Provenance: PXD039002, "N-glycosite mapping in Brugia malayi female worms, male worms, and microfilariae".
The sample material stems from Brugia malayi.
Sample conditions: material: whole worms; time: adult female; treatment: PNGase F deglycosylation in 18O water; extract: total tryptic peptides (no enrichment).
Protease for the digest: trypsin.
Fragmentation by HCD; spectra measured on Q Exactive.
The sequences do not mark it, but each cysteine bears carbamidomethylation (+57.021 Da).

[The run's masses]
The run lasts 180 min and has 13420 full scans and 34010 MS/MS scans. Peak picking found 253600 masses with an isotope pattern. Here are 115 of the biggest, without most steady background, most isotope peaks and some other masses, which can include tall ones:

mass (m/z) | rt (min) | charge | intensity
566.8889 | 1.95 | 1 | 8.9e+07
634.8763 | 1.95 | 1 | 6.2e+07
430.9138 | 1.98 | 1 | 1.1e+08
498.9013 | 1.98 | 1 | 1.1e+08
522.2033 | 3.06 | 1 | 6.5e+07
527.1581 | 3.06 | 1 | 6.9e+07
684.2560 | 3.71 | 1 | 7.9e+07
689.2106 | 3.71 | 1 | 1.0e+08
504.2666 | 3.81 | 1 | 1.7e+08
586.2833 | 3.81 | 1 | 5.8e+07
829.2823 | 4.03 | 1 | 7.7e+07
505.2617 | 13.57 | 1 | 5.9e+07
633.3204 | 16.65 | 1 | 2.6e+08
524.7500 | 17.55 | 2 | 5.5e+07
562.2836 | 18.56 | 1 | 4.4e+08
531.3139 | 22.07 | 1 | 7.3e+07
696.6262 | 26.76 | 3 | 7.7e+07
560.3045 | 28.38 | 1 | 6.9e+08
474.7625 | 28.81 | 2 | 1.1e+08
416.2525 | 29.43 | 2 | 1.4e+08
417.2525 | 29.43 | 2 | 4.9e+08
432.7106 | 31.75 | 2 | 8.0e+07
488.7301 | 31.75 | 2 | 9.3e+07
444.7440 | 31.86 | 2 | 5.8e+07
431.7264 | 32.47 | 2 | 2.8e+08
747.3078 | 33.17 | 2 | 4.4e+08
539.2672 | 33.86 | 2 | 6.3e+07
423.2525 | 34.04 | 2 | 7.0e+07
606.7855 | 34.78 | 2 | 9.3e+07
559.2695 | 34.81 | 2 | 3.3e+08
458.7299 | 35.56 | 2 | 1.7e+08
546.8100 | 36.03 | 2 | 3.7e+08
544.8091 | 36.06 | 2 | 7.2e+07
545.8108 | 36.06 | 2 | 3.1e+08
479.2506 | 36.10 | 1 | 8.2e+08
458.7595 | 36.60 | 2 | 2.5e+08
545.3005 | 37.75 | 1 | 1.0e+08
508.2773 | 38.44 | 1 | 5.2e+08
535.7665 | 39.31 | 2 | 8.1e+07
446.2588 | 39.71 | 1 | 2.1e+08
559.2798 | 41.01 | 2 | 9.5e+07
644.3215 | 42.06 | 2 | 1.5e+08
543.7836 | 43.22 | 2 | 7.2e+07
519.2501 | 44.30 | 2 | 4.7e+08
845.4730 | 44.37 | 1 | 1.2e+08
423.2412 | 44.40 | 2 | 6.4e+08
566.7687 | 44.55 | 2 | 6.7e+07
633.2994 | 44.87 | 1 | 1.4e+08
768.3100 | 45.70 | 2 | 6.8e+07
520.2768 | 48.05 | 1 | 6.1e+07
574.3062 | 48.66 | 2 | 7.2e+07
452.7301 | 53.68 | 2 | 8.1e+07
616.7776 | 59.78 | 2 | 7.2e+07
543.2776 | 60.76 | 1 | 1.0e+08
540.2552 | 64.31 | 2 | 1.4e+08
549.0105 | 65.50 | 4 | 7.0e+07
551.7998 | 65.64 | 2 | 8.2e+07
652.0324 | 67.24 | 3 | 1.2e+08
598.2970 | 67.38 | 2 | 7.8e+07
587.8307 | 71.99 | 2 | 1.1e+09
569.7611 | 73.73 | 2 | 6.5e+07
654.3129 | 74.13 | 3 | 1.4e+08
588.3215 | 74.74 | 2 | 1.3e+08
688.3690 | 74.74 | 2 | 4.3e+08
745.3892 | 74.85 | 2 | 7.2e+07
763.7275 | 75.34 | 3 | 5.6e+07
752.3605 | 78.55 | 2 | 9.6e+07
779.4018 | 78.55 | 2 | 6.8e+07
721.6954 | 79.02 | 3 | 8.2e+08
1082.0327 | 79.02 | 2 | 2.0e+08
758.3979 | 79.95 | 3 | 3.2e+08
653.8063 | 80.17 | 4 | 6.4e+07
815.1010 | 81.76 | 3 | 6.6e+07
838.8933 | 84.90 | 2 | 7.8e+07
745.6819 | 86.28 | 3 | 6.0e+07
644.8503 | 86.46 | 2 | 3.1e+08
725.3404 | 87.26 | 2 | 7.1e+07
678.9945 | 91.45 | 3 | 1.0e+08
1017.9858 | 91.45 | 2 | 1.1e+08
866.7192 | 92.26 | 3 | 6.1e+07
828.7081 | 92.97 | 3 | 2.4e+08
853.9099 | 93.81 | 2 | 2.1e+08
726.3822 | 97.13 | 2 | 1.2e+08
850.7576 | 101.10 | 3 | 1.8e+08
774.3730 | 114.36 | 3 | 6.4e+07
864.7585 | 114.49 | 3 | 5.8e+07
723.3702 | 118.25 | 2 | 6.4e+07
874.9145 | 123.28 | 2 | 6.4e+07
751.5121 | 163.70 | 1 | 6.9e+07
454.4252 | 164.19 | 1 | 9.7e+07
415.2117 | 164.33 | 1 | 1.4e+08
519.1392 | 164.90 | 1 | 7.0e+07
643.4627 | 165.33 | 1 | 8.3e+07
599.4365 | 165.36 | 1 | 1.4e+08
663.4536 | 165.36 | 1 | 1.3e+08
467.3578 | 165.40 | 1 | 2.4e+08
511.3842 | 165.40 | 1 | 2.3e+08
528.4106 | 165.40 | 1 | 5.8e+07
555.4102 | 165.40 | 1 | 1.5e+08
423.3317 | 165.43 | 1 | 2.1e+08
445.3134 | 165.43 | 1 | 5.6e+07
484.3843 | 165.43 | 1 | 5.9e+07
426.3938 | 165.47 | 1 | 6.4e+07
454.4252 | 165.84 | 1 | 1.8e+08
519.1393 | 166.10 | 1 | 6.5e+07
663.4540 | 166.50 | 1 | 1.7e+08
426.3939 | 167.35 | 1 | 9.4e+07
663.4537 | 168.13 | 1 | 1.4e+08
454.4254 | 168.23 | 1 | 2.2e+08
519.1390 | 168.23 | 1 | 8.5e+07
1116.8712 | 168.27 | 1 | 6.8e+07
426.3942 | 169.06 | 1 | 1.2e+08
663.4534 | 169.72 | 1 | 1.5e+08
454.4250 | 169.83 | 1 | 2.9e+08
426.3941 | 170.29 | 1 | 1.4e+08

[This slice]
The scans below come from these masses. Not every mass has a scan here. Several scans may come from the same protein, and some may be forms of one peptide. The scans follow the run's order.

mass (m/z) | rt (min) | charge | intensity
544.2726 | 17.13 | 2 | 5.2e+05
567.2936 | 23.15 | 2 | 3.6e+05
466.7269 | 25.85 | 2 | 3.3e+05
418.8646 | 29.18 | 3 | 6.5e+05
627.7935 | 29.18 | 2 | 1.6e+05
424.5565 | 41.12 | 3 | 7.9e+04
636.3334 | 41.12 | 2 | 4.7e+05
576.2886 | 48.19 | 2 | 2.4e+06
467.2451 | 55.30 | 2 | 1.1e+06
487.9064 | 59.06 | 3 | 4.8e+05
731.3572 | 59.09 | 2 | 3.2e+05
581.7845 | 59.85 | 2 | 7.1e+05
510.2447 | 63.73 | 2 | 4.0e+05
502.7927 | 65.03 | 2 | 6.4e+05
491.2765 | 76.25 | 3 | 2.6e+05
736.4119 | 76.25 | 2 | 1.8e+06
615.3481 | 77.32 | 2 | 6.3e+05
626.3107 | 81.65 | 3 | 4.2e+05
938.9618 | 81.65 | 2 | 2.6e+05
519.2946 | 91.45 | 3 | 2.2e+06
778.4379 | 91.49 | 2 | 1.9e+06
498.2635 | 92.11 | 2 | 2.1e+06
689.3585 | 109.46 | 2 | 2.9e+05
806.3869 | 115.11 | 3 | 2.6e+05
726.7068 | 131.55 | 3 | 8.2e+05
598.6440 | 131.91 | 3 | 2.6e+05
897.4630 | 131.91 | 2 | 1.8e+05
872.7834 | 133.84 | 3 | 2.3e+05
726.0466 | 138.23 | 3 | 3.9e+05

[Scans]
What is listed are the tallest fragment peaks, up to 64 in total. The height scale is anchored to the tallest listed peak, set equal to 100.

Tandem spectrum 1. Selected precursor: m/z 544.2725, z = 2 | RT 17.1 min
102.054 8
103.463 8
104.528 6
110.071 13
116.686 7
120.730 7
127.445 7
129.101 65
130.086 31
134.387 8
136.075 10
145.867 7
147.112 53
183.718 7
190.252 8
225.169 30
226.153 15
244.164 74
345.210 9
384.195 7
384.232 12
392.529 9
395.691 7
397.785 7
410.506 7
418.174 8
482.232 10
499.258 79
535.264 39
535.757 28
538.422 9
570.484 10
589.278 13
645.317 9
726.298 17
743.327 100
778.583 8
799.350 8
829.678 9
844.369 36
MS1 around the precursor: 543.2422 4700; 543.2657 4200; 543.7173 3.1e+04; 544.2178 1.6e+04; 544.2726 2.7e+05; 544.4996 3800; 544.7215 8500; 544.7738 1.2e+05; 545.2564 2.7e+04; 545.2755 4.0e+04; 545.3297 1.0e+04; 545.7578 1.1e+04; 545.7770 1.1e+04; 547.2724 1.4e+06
Leading candidate: RINDEDTPK (firm)
From: Small ubiquitin-related modifier (bma-smo-1, A0A1P6BLT8)
Peak annotations: 147.112 = y1, 244.164 = y2, 345.210 = y3, 589.278 = y5, 384.232 = b3, 499.258 = b4, 743.327 = b6, 844.369 = b7, 129.101 = y1-H2O, 130.086 = y1-NH3, 226.153 = y2-H2O, 482.232 = b4-NH3, 726.298 = b6-NH3, 535.264 = precursor-H2O++, 535.757 = precursor-NH3++, 102.054 = imm(E)

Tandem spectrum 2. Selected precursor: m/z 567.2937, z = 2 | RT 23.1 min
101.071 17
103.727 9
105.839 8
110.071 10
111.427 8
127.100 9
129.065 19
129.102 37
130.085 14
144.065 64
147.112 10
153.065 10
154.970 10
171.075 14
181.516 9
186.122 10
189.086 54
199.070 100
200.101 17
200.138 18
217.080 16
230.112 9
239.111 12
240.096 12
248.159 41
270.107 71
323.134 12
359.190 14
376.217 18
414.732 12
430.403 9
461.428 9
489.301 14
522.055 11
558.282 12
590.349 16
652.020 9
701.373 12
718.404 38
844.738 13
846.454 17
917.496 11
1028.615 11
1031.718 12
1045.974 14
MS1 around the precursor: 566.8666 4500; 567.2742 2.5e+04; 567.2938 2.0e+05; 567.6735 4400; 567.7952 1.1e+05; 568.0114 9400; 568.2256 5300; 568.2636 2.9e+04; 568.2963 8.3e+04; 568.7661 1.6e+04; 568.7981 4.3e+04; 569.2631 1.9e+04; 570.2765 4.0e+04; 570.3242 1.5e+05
Leading candidate: DTAQQTIQTK (firm)
From: Bm10631 (17DIII, Q71TT6)
Peak annotations: 147.112 = y1, 248.159 = y2, 376.217 = y3, 489.301 = y4, 590.349 = y5, 718.404 = y6, 846.454 = y7, 917.496 = y8, 217.080 = b2, 129.102 = y1-H2O, 130.085 = y1-NH3, 359.190 = y3-NH3, 701.373 = y6-NH3, 414.732 = y7-H2O++, 199.070 = b2-H2O, 270.107 = b3-H2O, 189.086 = a2, 558.282 = precursor-H2O++, 200.101 = int. AQ, 230.112 = int. QT, 101.071 = imm(Q)

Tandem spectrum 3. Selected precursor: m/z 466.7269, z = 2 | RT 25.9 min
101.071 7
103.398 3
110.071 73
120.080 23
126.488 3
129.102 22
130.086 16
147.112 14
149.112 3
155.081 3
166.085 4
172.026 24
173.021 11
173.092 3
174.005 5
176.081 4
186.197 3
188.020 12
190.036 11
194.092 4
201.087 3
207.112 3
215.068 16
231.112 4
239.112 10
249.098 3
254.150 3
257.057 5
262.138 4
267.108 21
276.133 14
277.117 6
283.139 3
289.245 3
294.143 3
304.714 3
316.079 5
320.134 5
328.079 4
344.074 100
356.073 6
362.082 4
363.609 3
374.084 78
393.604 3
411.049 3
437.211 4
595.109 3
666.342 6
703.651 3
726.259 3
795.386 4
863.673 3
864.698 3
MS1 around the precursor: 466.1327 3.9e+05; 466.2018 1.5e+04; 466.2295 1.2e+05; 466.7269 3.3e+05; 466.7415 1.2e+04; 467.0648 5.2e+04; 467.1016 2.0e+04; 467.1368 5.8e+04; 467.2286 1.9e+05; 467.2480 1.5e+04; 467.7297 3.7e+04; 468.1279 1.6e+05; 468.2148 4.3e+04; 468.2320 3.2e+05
Leading candidate: HEAVSFDK (good)
From: Ribonucleoside-diphosphate reductase (bma-rnr-1, A0A0H5S3L5)
Peak annotations: 147.112 = y1, 262.138 = y2, 666.342 = y6, 795.386 = y7, 267.108 = b2, 437.211 = b4, 129.102 = y1-H2O, 130.086 = y1-NH3, 249.098 = b2-H2O, 320.134 = b3-H2O, 239.112 = a2, 110.071 = imm(H), 120.080 = imm(F)

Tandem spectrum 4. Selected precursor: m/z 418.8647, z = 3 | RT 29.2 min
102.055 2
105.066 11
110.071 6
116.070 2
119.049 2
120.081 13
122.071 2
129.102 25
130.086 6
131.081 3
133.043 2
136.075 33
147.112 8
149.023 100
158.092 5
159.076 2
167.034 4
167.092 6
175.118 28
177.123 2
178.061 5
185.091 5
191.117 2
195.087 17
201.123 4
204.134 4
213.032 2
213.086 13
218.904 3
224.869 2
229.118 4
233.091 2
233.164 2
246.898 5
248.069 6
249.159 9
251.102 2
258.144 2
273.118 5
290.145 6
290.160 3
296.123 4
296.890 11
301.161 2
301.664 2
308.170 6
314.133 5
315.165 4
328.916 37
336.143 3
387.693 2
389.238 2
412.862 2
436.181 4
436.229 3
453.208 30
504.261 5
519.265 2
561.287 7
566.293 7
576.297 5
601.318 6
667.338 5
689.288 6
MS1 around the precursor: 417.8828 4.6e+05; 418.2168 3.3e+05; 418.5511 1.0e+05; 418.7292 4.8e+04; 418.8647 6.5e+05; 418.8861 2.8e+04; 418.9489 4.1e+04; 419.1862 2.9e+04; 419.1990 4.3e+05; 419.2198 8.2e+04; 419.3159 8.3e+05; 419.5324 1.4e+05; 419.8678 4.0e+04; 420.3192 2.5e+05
Leading candidate: SCKPDTLYDR (firm)
From: Bm10358 (Bm10358, A0A0J9XY23)
Peak annotations: 175.118 = y1, 290.145 = y2, 453.208 = y3, 566.293 = y4, 667.338 = y5, 504.261 = y8++, 248.069 = b2, 689.288 = b6, 158.092 = y1-NH3, 273.118 = y2-NH3, 436.181 = y3-NH3, 336.143 = b6-H2O++, 412.862 = precursor-H2O+++, 296.123 = int. PDT-H2O, 314.133 = int. PDT, 133.043 = imm(C(cam)), 136.075 = imm(Y)
Probably mixed in: GHLQTNPDLEK/3 at m/z 417.88, with 147.112 = y1, 195.087 = b2, 308.170 = b3, 389.238 = y3, 436.229 = b4, 601.318 = y5

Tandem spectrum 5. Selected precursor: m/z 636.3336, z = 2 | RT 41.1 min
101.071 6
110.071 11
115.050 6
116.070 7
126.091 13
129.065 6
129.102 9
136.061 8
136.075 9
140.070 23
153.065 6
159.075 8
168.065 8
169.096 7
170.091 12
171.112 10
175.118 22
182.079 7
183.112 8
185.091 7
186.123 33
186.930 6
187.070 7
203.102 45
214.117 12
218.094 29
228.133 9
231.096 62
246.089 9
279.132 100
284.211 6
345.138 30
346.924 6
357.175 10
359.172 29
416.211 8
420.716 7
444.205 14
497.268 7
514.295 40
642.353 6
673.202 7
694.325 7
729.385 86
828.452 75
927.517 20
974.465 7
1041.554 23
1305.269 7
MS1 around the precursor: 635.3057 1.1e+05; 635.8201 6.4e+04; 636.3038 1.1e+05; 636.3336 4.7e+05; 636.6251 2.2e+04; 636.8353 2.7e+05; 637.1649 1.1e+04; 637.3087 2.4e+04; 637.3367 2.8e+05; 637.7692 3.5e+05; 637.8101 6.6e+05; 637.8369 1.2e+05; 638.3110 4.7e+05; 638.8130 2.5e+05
Leading candidate: TENVVSQPIER (firm)
From: Lon protease homolog, mitochondrial (Bma-lonp-1, A0A0K0IZJ4)
Peak annotations: 175.118 = y1, 514.295 = y4, 642.353 = y5, 729.385 = y6, 828.452 = y7, 927.517 = y8, 1041.554 = y9, 231.096 = b2, 345.138 = b3, 444.205 = b4, 497.268 = y4-NH3, 203.102 = a2, 416.211 = a4, 186.123 = int. NV-CO, 214.117 = int. NV, 101.071 = imm(Q)

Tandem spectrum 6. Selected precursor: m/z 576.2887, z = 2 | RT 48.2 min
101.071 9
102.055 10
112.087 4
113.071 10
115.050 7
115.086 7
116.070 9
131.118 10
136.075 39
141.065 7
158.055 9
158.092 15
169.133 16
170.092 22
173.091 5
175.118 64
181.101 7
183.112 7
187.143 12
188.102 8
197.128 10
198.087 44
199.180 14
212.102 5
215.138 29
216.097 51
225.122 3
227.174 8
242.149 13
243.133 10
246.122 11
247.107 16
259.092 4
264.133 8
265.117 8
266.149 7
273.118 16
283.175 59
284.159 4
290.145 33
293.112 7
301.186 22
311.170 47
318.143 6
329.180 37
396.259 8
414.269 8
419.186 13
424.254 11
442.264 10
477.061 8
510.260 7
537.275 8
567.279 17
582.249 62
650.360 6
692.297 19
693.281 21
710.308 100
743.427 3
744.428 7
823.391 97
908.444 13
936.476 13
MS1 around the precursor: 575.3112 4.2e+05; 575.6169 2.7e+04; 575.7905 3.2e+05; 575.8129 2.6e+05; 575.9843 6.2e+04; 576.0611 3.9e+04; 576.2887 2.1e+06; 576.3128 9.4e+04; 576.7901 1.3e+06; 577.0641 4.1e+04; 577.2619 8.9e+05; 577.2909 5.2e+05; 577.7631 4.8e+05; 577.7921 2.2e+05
Leading candidate: GGTLIQYEDR (firm)
From: UTP--glucose-1-phosphate uridylyltransferase (Bm13963, A0A1I9G4L1)
Peak annotations: 175.118 = y1, 290.145 = y2, 419.186 = y3, 582.249 = y4, 710.308 = y5, 823.391 = y6, 936.476 = y7, 115.050 = b2, 216.097 = b3, 329.180 = b4, 442.264 = b5, 158.092 = y1-NH3, 273.118 = y2-NH3, 692.297 = y5-H2O, 693.281 = y5-NH3, 510.260 = y8-H2O++, 198.087 = b3-H2O, 311.170 = b4-H2O, 424.254 = b5-H2O, 188.102 = a3, 301.186 = a4, 414.269 = a5, 567.279 = precursor-H2O++, 187.143 = int. TL-CO, 197.128 = int. TL-H2O, 199.180 = int. LI-CO, 215.138 = int. TL, 227.174 = int. LI, 242.149 = int. IQ, 265.117 = int. YE-CO, 293.112 = int. YE, 101.071 = imm(Q), 102.055 = imm(E), 112.087 = imm(R-NH3), 136.075 = imm(Y)

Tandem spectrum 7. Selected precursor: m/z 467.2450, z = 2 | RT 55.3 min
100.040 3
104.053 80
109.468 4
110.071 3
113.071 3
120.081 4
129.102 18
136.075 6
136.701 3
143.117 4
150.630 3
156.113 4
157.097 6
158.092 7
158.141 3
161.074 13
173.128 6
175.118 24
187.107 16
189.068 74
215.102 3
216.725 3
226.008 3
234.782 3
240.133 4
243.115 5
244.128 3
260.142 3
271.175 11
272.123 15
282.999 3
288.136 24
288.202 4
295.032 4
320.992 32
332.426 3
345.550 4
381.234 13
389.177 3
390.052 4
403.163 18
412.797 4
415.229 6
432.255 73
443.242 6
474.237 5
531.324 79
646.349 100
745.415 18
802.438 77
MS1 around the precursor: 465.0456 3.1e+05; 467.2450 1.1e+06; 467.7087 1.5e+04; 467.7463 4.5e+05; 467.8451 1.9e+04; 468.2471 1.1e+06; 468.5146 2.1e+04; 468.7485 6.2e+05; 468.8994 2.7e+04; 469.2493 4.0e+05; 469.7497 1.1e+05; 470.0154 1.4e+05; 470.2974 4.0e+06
Leading candidate: MGVDVGSLR (firm)
From: Small ubiquitin-related modifier (bma-smo-1, A0A1P6BLT8)
Peak annotations: 175.118 = y1, 288.202 = y2, 432.255 = y4, 531.324 = y5, 646.349 = y6, 745.415 = y7, 802.438 = y8, 189.068 = b2, 288.136 = b3, 403.163 = b4, 158.092 = y1-NH3, 271.175 = y2-NH3, 415.229 = y4-NH3, 161.074 = a2, 260.142 = a3, 129.102 = int. GV-CO, 157.097 = int. GV, 187.107 = int. VD-CO, 215.102 = int. VD, 244.128 = int. VGS, 272.123 = int. GVD, 104.053 = imm(M)

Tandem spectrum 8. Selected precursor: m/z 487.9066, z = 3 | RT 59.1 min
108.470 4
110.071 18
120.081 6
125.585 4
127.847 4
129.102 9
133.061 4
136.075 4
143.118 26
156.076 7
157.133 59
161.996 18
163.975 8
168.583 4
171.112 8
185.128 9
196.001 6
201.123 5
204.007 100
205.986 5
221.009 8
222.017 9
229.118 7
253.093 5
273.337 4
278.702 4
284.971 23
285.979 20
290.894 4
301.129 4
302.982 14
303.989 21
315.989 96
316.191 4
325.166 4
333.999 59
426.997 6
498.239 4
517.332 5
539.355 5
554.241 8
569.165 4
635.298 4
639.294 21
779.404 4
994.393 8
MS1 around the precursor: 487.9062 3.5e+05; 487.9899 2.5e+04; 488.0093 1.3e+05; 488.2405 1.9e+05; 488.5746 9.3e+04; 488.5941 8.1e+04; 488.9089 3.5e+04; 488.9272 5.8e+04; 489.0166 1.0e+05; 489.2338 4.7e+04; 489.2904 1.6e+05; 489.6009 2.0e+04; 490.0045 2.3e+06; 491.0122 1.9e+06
Leading candidate: AIAVLDEDHYGMK (good)
From: Lon protease homolog, mitochondrial (Bma-lonp-1, A0A0K0IZJ4)
Peak annotations: 498.239 = y4, 635.298 = y5, 994.393 = y8, 554.241 = y9++, 639.294 = y11++, 185.128 = b2, 129.102 = y1-H2O, 157.133 = a2, 110.071 = imm(H), 136.075 = imm(Y)

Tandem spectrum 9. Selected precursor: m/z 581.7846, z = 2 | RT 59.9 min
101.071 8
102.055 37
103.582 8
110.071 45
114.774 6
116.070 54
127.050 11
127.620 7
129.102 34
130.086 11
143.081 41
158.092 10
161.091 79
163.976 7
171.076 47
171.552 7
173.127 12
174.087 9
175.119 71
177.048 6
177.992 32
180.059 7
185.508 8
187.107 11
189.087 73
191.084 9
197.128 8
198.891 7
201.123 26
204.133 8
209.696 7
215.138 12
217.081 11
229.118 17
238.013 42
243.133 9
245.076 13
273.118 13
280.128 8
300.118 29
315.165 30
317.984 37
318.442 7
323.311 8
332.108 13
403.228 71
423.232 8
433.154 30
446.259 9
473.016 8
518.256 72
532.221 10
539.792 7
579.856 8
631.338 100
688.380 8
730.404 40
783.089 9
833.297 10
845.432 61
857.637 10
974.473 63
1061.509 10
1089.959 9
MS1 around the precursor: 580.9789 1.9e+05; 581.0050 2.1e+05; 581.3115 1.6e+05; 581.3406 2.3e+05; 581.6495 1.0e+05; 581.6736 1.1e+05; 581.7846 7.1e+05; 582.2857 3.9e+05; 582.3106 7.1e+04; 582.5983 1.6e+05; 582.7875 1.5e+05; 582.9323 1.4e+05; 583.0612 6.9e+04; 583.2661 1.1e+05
Leading candidate: TSEDVLDLDR (firm)
From: Lon protease homolog, mitochondrial (Bma-lonp-1, A0A0K0IZJ4)
Peak annotations: 175.119 = y1, 403.228 = y3, 518.256 = y4, 631.338 = y5, 730.404 = y6, 845.432 = y7, 974.473 = y8, 1061.509 = y9, 189.087 = b2, 433.154 = b4, 532.221 = b5, 158.092 = y1-NH3, 273.118 = y2-NH3, 171.076 = b2-H2O, 300.118 = b3-H2O, 161.091 = a2, 201.123 = int. LD-CO, 217.081 = int. SE, 229.118 = int. LD, 245.076 = int. ED, 332.108 = int. SED, 102.055 = imm(E)

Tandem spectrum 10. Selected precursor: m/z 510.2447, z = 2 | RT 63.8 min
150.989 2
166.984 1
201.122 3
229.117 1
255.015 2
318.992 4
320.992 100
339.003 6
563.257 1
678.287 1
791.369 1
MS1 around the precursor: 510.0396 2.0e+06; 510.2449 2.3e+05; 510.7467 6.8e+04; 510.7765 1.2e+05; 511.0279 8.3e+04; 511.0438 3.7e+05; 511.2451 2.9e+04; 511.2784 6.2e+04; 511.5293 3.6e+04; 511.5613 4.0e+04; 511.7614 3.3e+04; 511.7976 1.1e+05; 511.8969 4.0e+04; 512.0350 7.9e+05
Leading candidate: DIIDMAADR (good)
From: Ribonucleoside-diphosphate reductase (bma-rnr-1, A0A0H5S3L5)
Peak annotations: 563.257 = y5, 678.287 = y6, 791.369 = y7, 229.117 = b2, 201.122 = a2

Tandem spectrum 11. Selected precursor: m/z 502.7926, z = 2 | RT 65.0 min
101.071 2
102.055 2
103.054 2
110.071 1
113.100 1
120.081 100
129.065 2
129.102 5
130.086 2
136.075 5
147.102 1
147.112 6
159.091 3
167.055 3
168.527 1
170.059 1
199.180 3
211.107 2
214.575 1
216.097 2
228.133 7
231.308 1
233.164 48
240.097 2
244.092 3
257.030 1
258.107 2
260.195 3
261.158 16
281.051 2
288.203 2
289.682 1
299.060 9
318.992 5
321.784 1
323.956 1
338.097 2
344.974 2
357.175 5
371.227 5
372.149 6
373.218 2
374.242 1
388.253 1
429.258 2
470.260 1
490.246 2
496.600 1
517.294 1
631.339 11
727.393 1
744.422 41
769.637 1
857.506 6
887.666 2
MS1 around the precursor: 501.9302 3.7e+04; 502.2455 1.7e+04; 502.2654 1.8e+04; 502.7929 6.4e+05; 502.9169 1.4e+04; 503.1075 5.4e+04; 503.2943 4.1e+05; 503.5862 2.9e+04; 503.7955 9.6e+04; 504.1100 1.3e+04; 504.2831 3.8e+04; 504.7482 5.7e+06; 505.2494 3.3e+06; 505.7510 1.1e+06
Leading candidate: FLLNEQLK (firm)
From: Lon protease homolog, mitochondrial (Bma-lonp-1, A0A0K0IZJ4)
Peak annotations: 147.112 = y1, 260.195 = y2, 388.253 = y3, 517.294 = y4, 631.339 = y5, 744.422 = y6, 857.506 = y7, 429.258 = y7++, 261.158 = b2, 374.242 = b3, 129.102 = y1-H2O, 130.086 = y1-NH3, 371.227 = y3-NH3, 727.393 = y6-NH3, 233.164 = a2, 216.097 = int. NE-CO, 228.133 = int. LN, 240.097 = int. EQ-H2O, 244.092 = int. NE, 258.107 = int. EQ, 357.175 = int. LNE, 372.149 = int. NEQ, 470.260 = int. LLNE, 101.071 = imm(Q), 102.055 = imm(E), 120.081 = imm(F)

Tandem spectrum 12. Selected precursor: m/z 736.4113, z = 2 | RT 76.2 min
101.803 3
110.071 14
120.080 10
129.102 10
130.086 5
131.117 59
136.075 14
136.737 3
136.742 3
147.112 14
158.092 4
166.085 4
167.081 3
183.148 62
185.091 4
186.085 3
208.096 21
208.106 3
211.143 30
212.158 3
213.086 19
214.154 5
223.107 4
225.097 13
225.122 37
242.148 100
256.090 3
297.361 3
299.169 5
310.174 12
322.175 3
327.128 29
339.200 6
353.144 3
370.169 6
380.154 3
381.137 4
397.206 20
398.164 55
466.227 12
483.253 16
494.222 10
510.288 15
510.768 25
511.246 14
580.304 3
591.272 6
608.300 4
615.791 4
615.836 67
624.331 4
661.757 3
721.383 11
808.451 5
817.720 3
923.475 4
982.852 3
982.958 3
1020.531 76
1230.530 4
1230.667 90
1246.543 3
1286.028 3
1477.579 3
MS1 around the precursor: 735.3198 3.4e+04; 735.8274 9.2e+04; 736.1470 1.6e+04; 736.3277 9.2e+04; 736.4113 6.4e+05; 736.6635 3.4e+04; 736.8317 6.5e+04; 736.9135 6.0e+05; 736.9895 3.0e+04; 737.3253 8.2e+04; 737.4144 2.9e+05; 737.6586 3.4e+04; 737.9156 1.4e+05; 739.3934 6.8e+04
Leading candidate: IQPLPDNAIISYK (firm)
From: UTP--glucose-1-phosphate uridylyltransferase (Bm13963, A0A1I9G4L1)
Peak annotations: 147.112 = y1, 310.174 = y2, 397.206 = y3, 510.288 = y4, 808.451 = y7, 923.475 = y8, 1020.531 = y9, 510.768 = y9++, 1230.667 = y11, 615.836 = y11++, 242.148 = b2, 339.200 = b3, 129.102 = y1-H2O, 130.086 = y1-NH3, 225.122 = b2-NH3, 322.175 = b3-NH3, 214.154 = a2, 158.092 = int. NA-CO, 183.148 = int. PL-CO, 185.091 = int. PD-CO, 186.085 = int. NA, 211.143 = int. PL, 213.086 = int. PD, 299.169 = int. NAI, 327.128 = int. PDN, 398.164 = int. PDNA, 511.246 = int. PDNAI, 608.300 = int. PLPDNA, 624.331 = int. PDNAII, 136.075 = imm(Y)

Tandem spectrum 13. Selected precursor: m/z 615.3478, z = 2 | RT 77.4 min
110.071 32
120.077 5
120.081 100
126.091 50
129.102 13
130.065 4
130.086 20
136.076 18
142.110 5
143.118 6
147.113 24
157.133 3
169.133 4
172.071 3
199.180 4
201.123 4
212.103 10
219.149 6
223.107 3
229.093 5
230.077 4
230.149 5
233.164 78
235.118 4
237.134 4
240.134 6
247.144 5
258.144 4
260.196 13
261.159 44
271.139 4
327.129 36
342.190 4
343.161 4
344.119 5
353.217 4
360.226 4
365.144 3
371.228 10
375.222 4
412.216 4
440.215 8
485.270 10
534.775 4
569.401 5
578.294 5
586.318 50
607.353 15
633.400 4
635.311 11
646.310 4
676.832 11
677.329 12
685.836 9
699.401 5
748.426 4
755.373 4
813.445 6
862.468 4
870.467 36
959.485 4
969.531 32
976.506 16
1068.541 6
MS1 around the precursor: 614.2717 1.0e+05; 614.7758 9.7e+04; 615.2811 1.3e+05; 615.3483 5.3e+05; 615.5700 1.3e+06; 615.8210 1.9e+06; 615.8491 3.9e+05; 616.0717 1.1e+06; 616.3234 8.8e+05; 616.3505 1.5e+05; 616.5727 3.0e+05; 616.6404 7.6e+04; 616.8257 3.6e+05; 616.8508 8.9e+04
Leading candidate: LFVGNLPNDLK (firm)
From: Bm3567, isoform e (Bm3567, A0A1I9G6L9)
Peak annotations: 147.113 = y1, 260.196 = y2, 375.222 = y3, 586.318 = y5, 699.401 = y6, 813.445 = y7, 870.467 = y8, 969.531 = y9, 485.270 = y9++, 261.159 = b2, 360.226 = b3, 129.102 = y1-H2O, 130.086 = y1-NH3, 233.164 = a2, 172.071 = int. GN, 212.103 = int. PN, 219.149 = int. FV-CO, 230.077 = int. ND, 247.144 = int. FV, 271.139 = int. VGN, 327.129 = int. PND, 343.161 = int. NDL, 440.215 = int. LPND, 120.081 = imm(F)

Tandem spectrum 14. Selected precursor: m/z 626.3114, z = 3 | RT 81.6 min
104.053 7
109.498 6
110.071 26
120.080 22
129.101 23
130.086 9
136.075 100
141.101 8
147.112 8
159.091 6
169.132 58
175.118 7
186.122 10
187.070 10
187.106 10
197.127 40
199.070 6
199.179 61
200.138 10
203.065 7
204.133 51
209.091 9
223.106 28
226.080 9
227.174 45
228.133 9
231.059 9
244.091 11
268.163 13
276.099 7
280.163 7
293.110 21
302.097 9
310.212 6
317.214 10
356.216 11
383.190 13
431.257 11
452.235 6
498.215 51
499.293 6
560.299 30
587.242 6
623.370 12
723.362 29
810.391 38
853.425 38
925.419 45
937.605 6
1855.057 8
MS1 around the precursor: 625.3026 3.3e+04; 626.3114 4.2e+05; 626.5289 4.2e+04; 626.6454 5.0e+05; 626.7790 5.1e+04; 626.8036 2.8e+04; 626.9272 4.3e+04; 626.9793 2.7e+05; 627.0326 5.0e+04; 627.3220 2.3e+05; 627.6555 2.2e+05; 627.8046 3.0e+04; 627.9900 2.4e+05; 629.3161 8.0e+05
Leading candidate: ILEPVADDVDSYENIGK (firm)
From: Lon protease homolog, mitochondrial (Bma-lonp-1, A0A0K0IZJ4)
Peak annotations: 147.112 = y1, 204.133 = y2, 317.214 = y3, 431.257 = y4, 560.299 = y5, 723.362 = y6, 810.391 = y7, 925.419 = y8, 227.174 = b2, 356.216 = b3, 623.370 = b6, 853.425 = b8, 129.101 = y1-H2O, 130.086 = y1-NH3, 186.122 = y2-H2O, 187.106 = y2-NH3, 199.179 = a2, 169.132 = int. PV-CO, 187.070 = int. AD, 197.127 = int. PV, 200.138 = int. NI-CO, 203.065 = int. DS, 226.080 = int. EN-H2O, 228.133 = int. NI, 231.059 = int. DD, 244.091 = int. EN, 268.163 = int. PVA, 293.110 = int. YE, 302.097 = int. ADD, 383.190 = int. PVAD, 498.215 = int. PVADD, 136.075 = imm(Y)

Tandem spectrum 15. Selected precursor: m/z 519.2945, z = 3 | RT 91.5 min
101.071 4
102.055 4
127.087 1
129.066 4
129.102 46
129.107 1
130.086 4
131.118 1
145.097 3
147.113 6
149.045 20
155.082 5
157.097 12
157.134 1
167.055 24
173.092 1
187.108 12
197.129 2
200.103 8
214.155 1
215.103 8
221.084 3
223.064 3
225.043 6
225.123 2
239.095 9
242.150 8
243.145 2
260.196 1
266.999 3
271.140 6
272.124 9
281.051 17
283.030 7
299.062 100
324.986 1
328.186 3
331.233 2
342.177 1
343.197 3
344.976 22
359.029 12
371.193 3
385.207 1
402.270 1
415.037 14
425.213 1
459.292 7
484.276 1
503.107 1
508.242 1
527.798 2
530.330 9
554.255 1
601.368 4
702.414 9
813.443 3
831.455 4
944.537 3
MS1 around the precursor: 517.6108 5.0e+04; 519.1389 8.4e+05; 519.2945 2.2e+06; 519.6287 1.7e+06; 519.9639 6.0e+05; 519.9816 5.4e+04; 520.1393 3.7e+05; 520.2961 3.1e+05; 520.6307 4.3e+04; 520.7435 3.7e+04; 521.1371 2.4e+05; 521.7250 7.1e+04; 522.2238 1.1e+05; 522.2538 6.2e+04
Leading candidate: GVDVIQLETAAGAAIK (firm)
From: UTP--glucose-1-phosphate uridylyltransferase (Bm13963, A0A1I9G4L1)
Peak annotations: 147.113 = y1, 260.196 = y2, 331.233 = y3, 402.270 = y4, 459.292 = y5, 530.330 = y6, 601.368 = y7, 702.414 = y8, 831.455 = y9, 944.537 = y10, 157.097 = b2, 272.124 = b3, 371.193 = b4, 484.276 = b5, 130.086 = y1-NH3, 343.197 = y8-NH3++, 813.443 = y9-H2O, 527.798 = y11-H2O++, 129.102 = a2, 200.103 = int. AAG, 271.140 = int. AAGA, 328.186 = int. DVI, 101.071 = imm(Q), 102.055 = imm(E)

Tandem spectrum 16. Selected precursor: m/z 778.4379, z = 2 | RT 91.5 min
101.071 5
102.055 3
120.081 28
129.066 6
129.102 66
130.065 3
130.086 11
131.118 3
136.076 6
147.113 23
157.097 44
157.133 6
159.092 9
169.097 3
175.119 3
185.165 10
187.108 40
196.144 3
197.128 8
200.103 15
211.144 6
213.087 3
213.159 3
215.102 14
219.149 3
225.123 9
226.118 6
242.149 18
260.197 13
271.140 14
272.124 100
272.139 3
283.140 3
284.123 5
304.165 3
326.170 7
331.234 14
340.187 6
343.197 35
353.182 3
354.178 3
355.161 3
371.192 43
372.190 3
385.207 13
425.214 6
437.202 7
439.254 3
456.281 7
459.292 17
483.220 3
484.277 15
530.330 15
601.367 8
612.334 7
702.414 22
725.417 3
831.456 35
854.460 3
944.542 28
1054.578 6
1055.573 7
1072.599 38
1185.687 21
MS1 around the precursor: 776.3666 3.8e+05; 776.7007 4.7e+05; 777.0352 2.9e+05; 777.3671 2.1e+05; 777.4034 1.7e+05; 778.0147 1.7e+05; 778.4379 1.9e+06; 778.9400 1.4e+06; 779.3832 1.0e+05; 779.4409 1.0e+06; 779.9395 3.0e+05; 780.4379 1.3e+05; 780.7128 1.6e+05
Same neutral mass as scan 15, at another charge and at about the same time. Shared peaks include scan 15's y2, y3, y5, y6, y7, y8, y9 and y10.
Leading candidate: GVDVIQLETAAGAAIK (firm)
From: UTP--glucose-1-phosphate uridylyltransferase (Bm13963, A0A1I9G4L1)
Peak annotations: 147.113 = y1, 260.197 = y2, 331.234 = y3, 459.292 = y5, 530.330 = y6, 601.367 = y7, 702.414 = y8, 831.456 = y9, 944.542 = y10, 1072.599 = y11, 1185.687 = y12, 157.097 = b2, 272.124 = b3, 371.192 = b4, 484.277 = b5, 612.334 = b6, 725.417 = b7, 854.460 = b8, 130.086 = y1-NH3, 343.197 = y8-NH3++, 1055.573 = y11-NH3, 353.182 = b4-H2O, 129.102 = a2, 456.281 = a5, 129.066 = int. AG, 185.165 = int. VI-CO, 187.108 = int. VD-CO, 200.103 = int. AAG, 213.159 = int. VI, 215.102 = int. VD, 242.149 = int. IQ, 271.140 = int. AAGA, 101.071 = imm(Q), 102.055 = imm(E)

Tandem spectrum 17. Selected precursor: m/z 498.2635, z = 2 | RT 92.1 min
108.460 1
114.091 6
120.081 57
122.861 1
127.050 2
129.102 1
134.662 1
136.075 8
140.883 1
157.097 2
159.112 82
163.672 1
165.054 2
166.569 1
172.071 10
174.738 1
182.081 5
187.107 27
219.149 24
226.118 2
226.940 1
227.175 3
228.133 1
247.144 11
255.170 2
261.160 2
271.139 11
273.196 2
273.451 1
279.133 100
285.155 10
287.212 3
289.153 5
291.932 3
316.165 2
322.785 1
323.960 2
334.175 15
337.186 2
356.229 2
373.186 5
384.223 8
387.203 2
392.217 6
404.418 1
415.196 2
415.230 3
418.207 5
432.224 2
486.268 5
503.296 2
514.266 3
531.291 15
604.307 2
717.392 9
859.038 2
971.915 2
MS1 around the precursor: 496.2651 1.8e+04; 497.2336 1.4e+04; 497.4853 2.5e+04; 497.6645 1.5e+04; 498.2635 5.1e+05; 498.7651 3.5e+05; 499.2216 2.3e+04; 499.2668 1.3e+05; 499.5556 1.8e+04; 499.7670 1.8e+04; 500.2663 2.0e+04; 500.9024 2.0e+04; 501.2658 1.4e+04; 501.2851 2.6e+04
Leading candidate: SVFVGNLPY (good)
From: Putative RNA binding protein (bm-rbp-1, P90699)
Peak annotations: 182.081 = y1, 279.133 = y2, 392.217 = y3, 187.107 = b2, 334.175 = b3, 604.307 = b6, 717.392 = b7, 316.165 = b3-H2O, 415.230 = b4-H2O, 159.112 = a2, 129.102 = int. VG-CO, 157.097 = int. VG, 172.071 = int. GN, 219.149 = int. VF-CO, 228.133 = int. NL, 247.144 = int. VF, 271.139 = int. VGN, 285.155 = int. GNL, 384.223 = int. VGNL, 418.207 = int. FVGN, 120.081 = imm(F), 136.075 = imm(Y)

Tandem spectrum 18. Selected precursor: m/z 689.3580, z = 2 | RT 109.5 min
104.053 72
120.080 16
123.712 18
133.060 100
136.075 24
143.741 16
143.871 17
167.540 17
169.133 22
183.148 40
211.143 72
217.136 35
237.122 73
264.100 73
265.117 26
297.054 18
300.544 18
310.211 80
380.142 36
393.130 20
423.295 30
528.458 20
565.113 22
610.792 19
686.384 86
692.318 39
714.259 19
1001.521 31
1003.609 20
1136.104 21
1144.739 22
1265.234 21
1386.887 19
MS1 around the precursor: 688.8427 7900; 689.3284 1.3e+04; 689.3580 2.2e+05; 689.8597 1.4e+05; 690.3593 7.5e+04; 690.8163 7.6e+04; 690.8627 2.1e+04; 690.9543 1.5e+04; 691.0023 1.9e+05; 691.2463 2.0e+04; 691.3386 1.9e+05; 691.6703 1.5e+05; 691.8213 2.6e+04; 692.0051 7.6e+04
Leading candidate: TYDVNVPLVLMN (firm)
From: UTP--glucose-1-phosphate uridylyltransferase (Bm13963, A0A1I9G4L1)
Peak annotations: 133.060 = y1, 264.100 = y2, 686.384 = y6, 265.117 = b2, 380.142 = b3, 692.318 = b6, 1001.521 = b9, 237.122 = a2, 183.148 = int. PL-CO, 211.143 = int. PL, 310.211 = int. VPL, 423.295 = int. PLVL, 104.053 = imm(M), 136.075 = imm(Y)

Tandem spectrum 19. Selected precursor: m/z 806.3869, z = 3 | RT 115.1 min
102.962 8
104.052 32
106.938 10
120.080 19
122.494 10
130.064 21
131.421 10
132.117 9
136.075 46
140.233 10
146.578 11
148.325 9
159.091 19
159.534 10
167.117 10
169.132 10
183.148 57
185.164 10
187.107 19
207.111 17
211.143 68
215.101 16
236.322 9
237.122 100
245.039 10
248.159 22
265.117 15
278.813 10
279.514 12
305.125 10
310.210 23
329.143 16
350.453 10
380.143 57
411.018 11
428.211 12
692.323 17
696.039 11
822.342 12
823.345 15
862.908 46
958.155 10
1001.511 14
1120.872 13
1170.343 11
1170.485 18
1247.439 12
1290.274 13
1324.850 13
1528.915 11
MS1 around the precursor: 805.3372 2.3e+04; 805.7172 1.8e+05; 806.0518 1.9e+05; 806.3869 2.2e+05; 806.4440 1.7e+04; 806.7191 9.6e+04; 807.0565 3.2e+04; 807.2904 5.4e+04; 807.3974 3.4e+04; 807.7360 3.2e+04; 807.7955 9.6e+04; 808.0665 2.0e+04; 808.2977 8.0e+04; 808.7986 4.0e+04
Leading candidate: TYDVNVPLVLMNSFNTDEDTK as its M+2 isotope (good)
From: UTP--glucose-1-phosphate uridylyltransferase (Bm13963, A0A1I9G4L1)
Peak annotations: 248.159 = y2, 822.342 = y7, 1170.485 = y10, 265.117 = b2, 380.143 = b3, 692.323 = b6, 237.122 = a2, 310.210 = int. VPL, 329.143 = int. DVN, 428.211 = int. DVNV, 104.052 = imm(M), 120.080 = imm(F), 136.075 = imm(Y), 823.345 = y7 isotope

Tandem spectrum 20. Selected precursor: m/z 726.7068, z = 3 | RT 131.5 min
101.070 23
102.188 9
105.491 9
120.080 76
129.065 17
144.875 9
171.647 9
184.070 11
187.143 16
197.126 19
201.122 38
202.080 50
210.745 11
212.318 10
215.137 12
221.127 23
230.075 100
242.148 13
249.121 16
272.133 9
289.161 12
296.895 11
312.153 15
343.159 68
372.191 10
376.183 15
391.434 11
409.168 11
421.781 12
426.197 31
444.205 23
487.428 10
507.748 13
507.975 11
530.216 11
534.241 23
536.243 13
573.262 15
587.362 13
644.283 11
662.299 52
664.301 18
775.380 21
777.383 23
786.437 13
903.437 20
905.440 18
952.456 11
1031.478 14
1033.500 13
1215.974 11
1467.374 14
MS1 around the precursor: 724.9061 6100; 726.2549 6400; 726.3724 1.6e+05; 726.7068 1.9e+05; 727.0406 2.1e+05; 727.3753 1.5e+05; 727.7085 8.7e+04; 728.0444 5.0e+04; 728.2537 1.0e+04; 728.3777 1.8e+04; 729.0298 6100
Leading candidate: NDLTFLDLTLQQIQNMNR as its M+1 isotope (firm)
From: UTP--glucose-1-phosphate uridylyltransferase (Bm13963, A0A1I9G4L1)
Peak annotations: 289.161 = y2, 534.241 = y4, 662.299 = y5, 775.380 = y6, 903.437 = y7, 230.075 = b2, 343.159 = b3, 444.205 = b4, 272.133 = y2-NH3, 426.197 = b4-H2O, 573.262 = b5-H2O, 202.080 = a2, 187.143 = int. LT-CO, 197.126 = int. LT-H2O, 215.137 = int. LT, 221.127 = int. TF-CO, 242.148 = int. LQ, 249.121 = int. TF, 376.183 = int. FLD, 101.070 = imm(Q), 120.080 = imm(F)

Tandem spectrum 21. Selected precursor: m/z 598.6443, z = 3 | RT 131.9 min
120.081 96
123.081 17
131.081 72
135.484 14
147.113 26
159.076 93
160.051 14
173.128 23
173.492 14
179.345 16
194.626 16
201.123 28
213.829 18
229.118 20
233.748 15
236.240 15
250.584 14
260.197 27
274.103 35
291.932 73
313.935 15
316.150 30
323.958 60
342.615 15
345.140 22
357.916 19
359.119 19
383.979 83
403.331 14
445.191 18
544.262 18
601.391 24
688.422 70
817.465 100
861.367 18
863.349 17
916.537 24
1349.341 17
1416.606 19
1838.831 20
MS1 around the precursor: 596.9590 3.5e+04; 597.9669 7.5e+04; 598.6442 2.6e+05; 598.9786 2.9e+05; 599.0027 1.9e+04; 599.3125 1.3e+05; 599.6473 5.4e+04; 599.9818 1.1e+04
Leading candidate: SADAFADSLVESLDILK (firm)
From: Choline/Carnitine o-acyltransferase family protein (Bma-cpt-2, A0A4E9FGC1)
Peak annotations: 147.113 = y1, 260.197 = y2, 601.391 = y5, 688.422 = y6, 817.465 = y7, 916.537 = y8, 159.076 = b2, 274.103 = b3, 345.140 = b4, 131.081 = a2, 173.128 = int. SL-CO, 201.123 = int. SL, 229.118 = int. VE, 316.150 = int. DSL, 445.191 = int. ESLD, 120.081 = imm(F)

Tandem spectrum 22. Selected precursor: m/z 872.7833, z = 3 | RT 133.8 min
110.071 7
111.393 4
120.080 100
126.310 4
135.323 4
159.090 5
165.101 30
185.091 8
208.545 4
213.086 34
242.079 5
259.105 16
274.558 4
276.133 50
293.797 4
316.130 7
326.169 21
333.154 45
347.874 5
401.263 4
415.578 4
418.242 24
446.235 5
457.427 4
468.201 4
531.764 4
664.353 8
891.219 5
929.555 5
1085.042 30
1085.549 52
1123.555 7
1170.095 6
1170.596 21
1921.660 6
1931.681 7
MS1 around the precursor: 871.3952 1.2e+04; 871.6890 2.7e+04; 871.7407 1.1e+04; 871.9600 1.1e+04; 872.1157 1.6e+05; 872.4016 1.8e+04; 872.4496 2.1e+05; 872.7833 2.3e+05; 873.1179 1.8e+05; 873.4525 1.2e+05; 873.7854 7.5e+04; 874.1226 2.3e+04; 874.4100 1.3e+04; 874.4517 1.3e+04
Leading candidate: FQGIPDLLELDHLTVSGDVWFGR as its M+2 isotope (tentative)
From: UTP--glucose-1-phosphate uridylyltransferase (Bm13963, A0A1I9G4L1), if the peptide is right
Peak annotations: 664.353 = y5, 1123.555 = y10, 1085.042 = y19++, 1170.095 = y21++, 276.133 = b2, 333.154 = b3, 446.235 = b4, 259.105 = b2-NH3, 316.130 = b3-NH3, 418.242 = a4, 185.091 = int. PD-CO, 213.086 = int. PD, 326.169 = int. IPD, 110.071 = imm(H), 120.080 = imm(F), 159.090 = imm(W), 1085.549 = y19++ isotope, 1170.596 = y21++ isotope

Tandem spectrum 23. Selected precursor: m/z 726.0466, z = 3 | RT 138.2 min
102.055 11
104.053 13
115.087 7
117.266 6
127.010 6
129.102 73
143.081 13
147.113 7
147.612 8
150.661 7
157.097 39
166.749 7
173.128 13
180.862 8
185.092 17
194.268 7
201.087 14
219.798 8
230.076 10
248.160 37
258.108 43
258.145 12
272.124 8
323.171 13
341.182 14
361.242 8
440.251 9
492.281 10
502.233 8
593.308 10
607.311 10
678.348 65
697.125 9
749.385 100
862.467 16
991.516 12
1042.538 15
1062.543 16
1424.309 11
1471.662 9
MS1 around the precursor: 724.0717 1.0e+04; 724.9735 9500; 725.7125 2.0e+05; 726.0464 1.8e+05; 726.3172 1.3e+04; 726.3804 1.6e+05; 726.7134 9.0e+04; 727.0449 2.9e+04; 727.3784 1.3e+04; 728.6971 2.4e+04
Leading candidate: GVTTVELDNLAAEIAADMITK as its M+1 isotope (firm)
From: Ribonucleoside-diphosphate reductase (bma-rnr-1, A0A0H5S3L5)
Peak annotations: 147.113 = y1, 248.160 = y2, 361.242 = y3, 492.281 = y4, 607.311 = y5, 678.348 = y6, 749.385 = y7, 862.467 = y8, 991.516 = y9, 1062.543 = y10, 157.097 = b2, 258.145 = b3, 1042.538 = b10, 341.182 = b4-H2O, 440.251 = b5-H2O, 129.102 = a2, 115.087 = int. AA-CO, 143.081 = int. AA, 201.087 = int. AE, 230.076 = int. DN, 258.108 = int. AAD, 272.124 = int. AAE, 102.055 = imm(E), 104.053 = imm(M)

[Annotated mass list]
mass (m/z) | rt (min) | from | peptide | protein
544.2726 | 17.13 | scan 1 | RINDEDTPK | bma-smo-1
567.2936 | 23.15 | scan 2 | DTAQQTIQTK | 17DIII
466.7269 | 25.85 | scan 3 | HEAVSFDK | bma-rnr-1
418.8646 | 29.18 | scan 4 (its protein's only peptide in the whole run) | SCKPDTLYDR | Bm10358 (A0A0J9XY23) (rests on one peptide)
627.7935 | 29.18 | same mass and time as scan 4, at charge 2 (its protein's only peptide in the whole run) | SCKPDTLYDR | Bm10358 (A0A0J9XY23) (rests on one peptide)
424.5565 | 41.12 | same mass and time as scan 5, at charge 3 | TENVVSQPIER | Bma-lonp-1
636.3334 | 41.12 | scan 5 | TENVVSQPIER | Bma-lonp-1
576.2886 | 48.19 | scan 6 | GGTLIQYEDR | UTP--glucose-1-phosphate uridylyltransferase (A0A1I9G4L1)
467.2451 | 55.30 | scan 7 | MGVDVGSLR | bma-smo-1
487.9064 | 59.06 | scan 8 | AIAVLDEDHYGMK | Bma-lonp-1
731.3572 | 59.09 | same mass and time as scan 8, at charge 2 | AIAVLDEDHYGMK | Bma-lonp-1
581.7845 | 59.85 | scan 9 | TSEDVLDLDR | Bma-lonp-1
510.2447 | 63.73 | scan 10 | DIIDMAADR | bma-rnr-1
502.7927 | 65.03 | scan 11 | FLLNEQLK | Bma-lonp-1
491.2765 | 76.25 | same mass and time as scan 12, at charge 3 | IQPLPDNAIISYK | UTP--glucose-1-phosphate uridylyltransferase (A0A1I9G4L1)
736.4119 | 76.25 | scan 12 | IQPLPDNAIISYK | UTP--glucose-1-phosphate uridylyltransferase (A0A1I9G4L1)
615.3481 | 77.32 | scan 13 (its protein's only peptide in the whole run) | LFVGNLPNDLK | Bm3567, isoform e (A0A1I9G6L9) (rests on one peptide)
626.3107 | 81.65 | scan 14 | ILEPVADDVDSYENIGK | Bma-lonp-1
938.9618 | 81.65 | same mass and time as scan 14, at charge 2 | ILEPVADDVDSYENIGK | Bma-lonp-1
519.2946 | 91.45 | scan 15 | GVDVIQLETAAGAAIK | UTP--glucose-1-phosphate uridylyltransferase (A0A1I9G4L1)
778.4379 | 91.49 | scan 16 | GVDVIQLETAAGAAIK | UTP--glucose-1-phosphate uridylyltransferase (A0A1I9G4L1)
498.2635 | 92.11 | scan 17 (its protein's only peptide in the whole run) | SVFVGNLPY | bm-rbp-1 (rests on one peptide)
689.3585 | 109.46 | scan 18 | TYDVNVPLVLMN | UTP--glucose-1-phosphate uridylyltransferase (A0A1I9G4L1)
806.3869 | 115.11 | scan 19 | TYDVNVPLVLMNSFNTDEDTK as its M+2 isotope | UTP--glucose-1-phosphate uridylyltransferase (A0A1I9G4L1)
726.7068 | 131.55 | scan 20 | NDLTFLDLTLQQIQNMNR as its M+1 isotope | UTP--glucose-1-phosphate uridylyltransferase (A0A1I9G4L1)
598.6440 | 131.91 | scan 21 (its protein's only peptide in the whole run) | SADAFADSLVESLDILK | Bma-cpt-2 (rests on one peptide)
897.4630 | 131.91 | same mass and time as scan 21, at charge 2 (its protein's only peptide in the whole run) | SADAFADSLVESLDILK | Bma-cpt-2 (rests on one peptide)
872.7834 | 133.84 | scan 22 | FQGIPDLLELDHLTVSGDVWFGR as its M+2 isotope (uncertain) | UTP--glucose-1-phosphate uridylyltransferase (A0A1I9G4L1), if the peptide is right
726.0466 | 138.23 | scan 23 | GVTTVELDNLAAEIAADMITK as its M+1 isotope | bma-rnr-1

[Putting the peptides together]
- Scans 1 and 7: 2 peptides of Small ubiquitin-related modifier (bma-smo-1, A0A1P6BLT8). These scans cover residues 63-71 and 78-86 of its 109 residues.
- Scans 3, 10 and 23: 3 peptides of Ribonucleoside-diphosphate reductase (bma-rnr-1, A0A0H5S3L5). These scans cover residues 20-27, 60-80 and 700-708 of its 813 residues.
- Scans 5, 8, 9, 11 and 14: 5 peptides of Lon protease homolog, mitochondrial (Bma-lonp-1, A0A0K0IZJ4). These scans cover residues 209-225, 260-270, 379-386 and 458-480 of its 966 residues.
- Scans 6, 12, 15, 16, 18, 19 and 20: 6 peptides of UTP--glucose-1-phosphate uridylyltransferase (Bm13963, A0A1I9G4L1). These scans cover residues 111-123, 168-206, 324-333 and 394-409 of its 540 residues. Scan 22 may belong here too.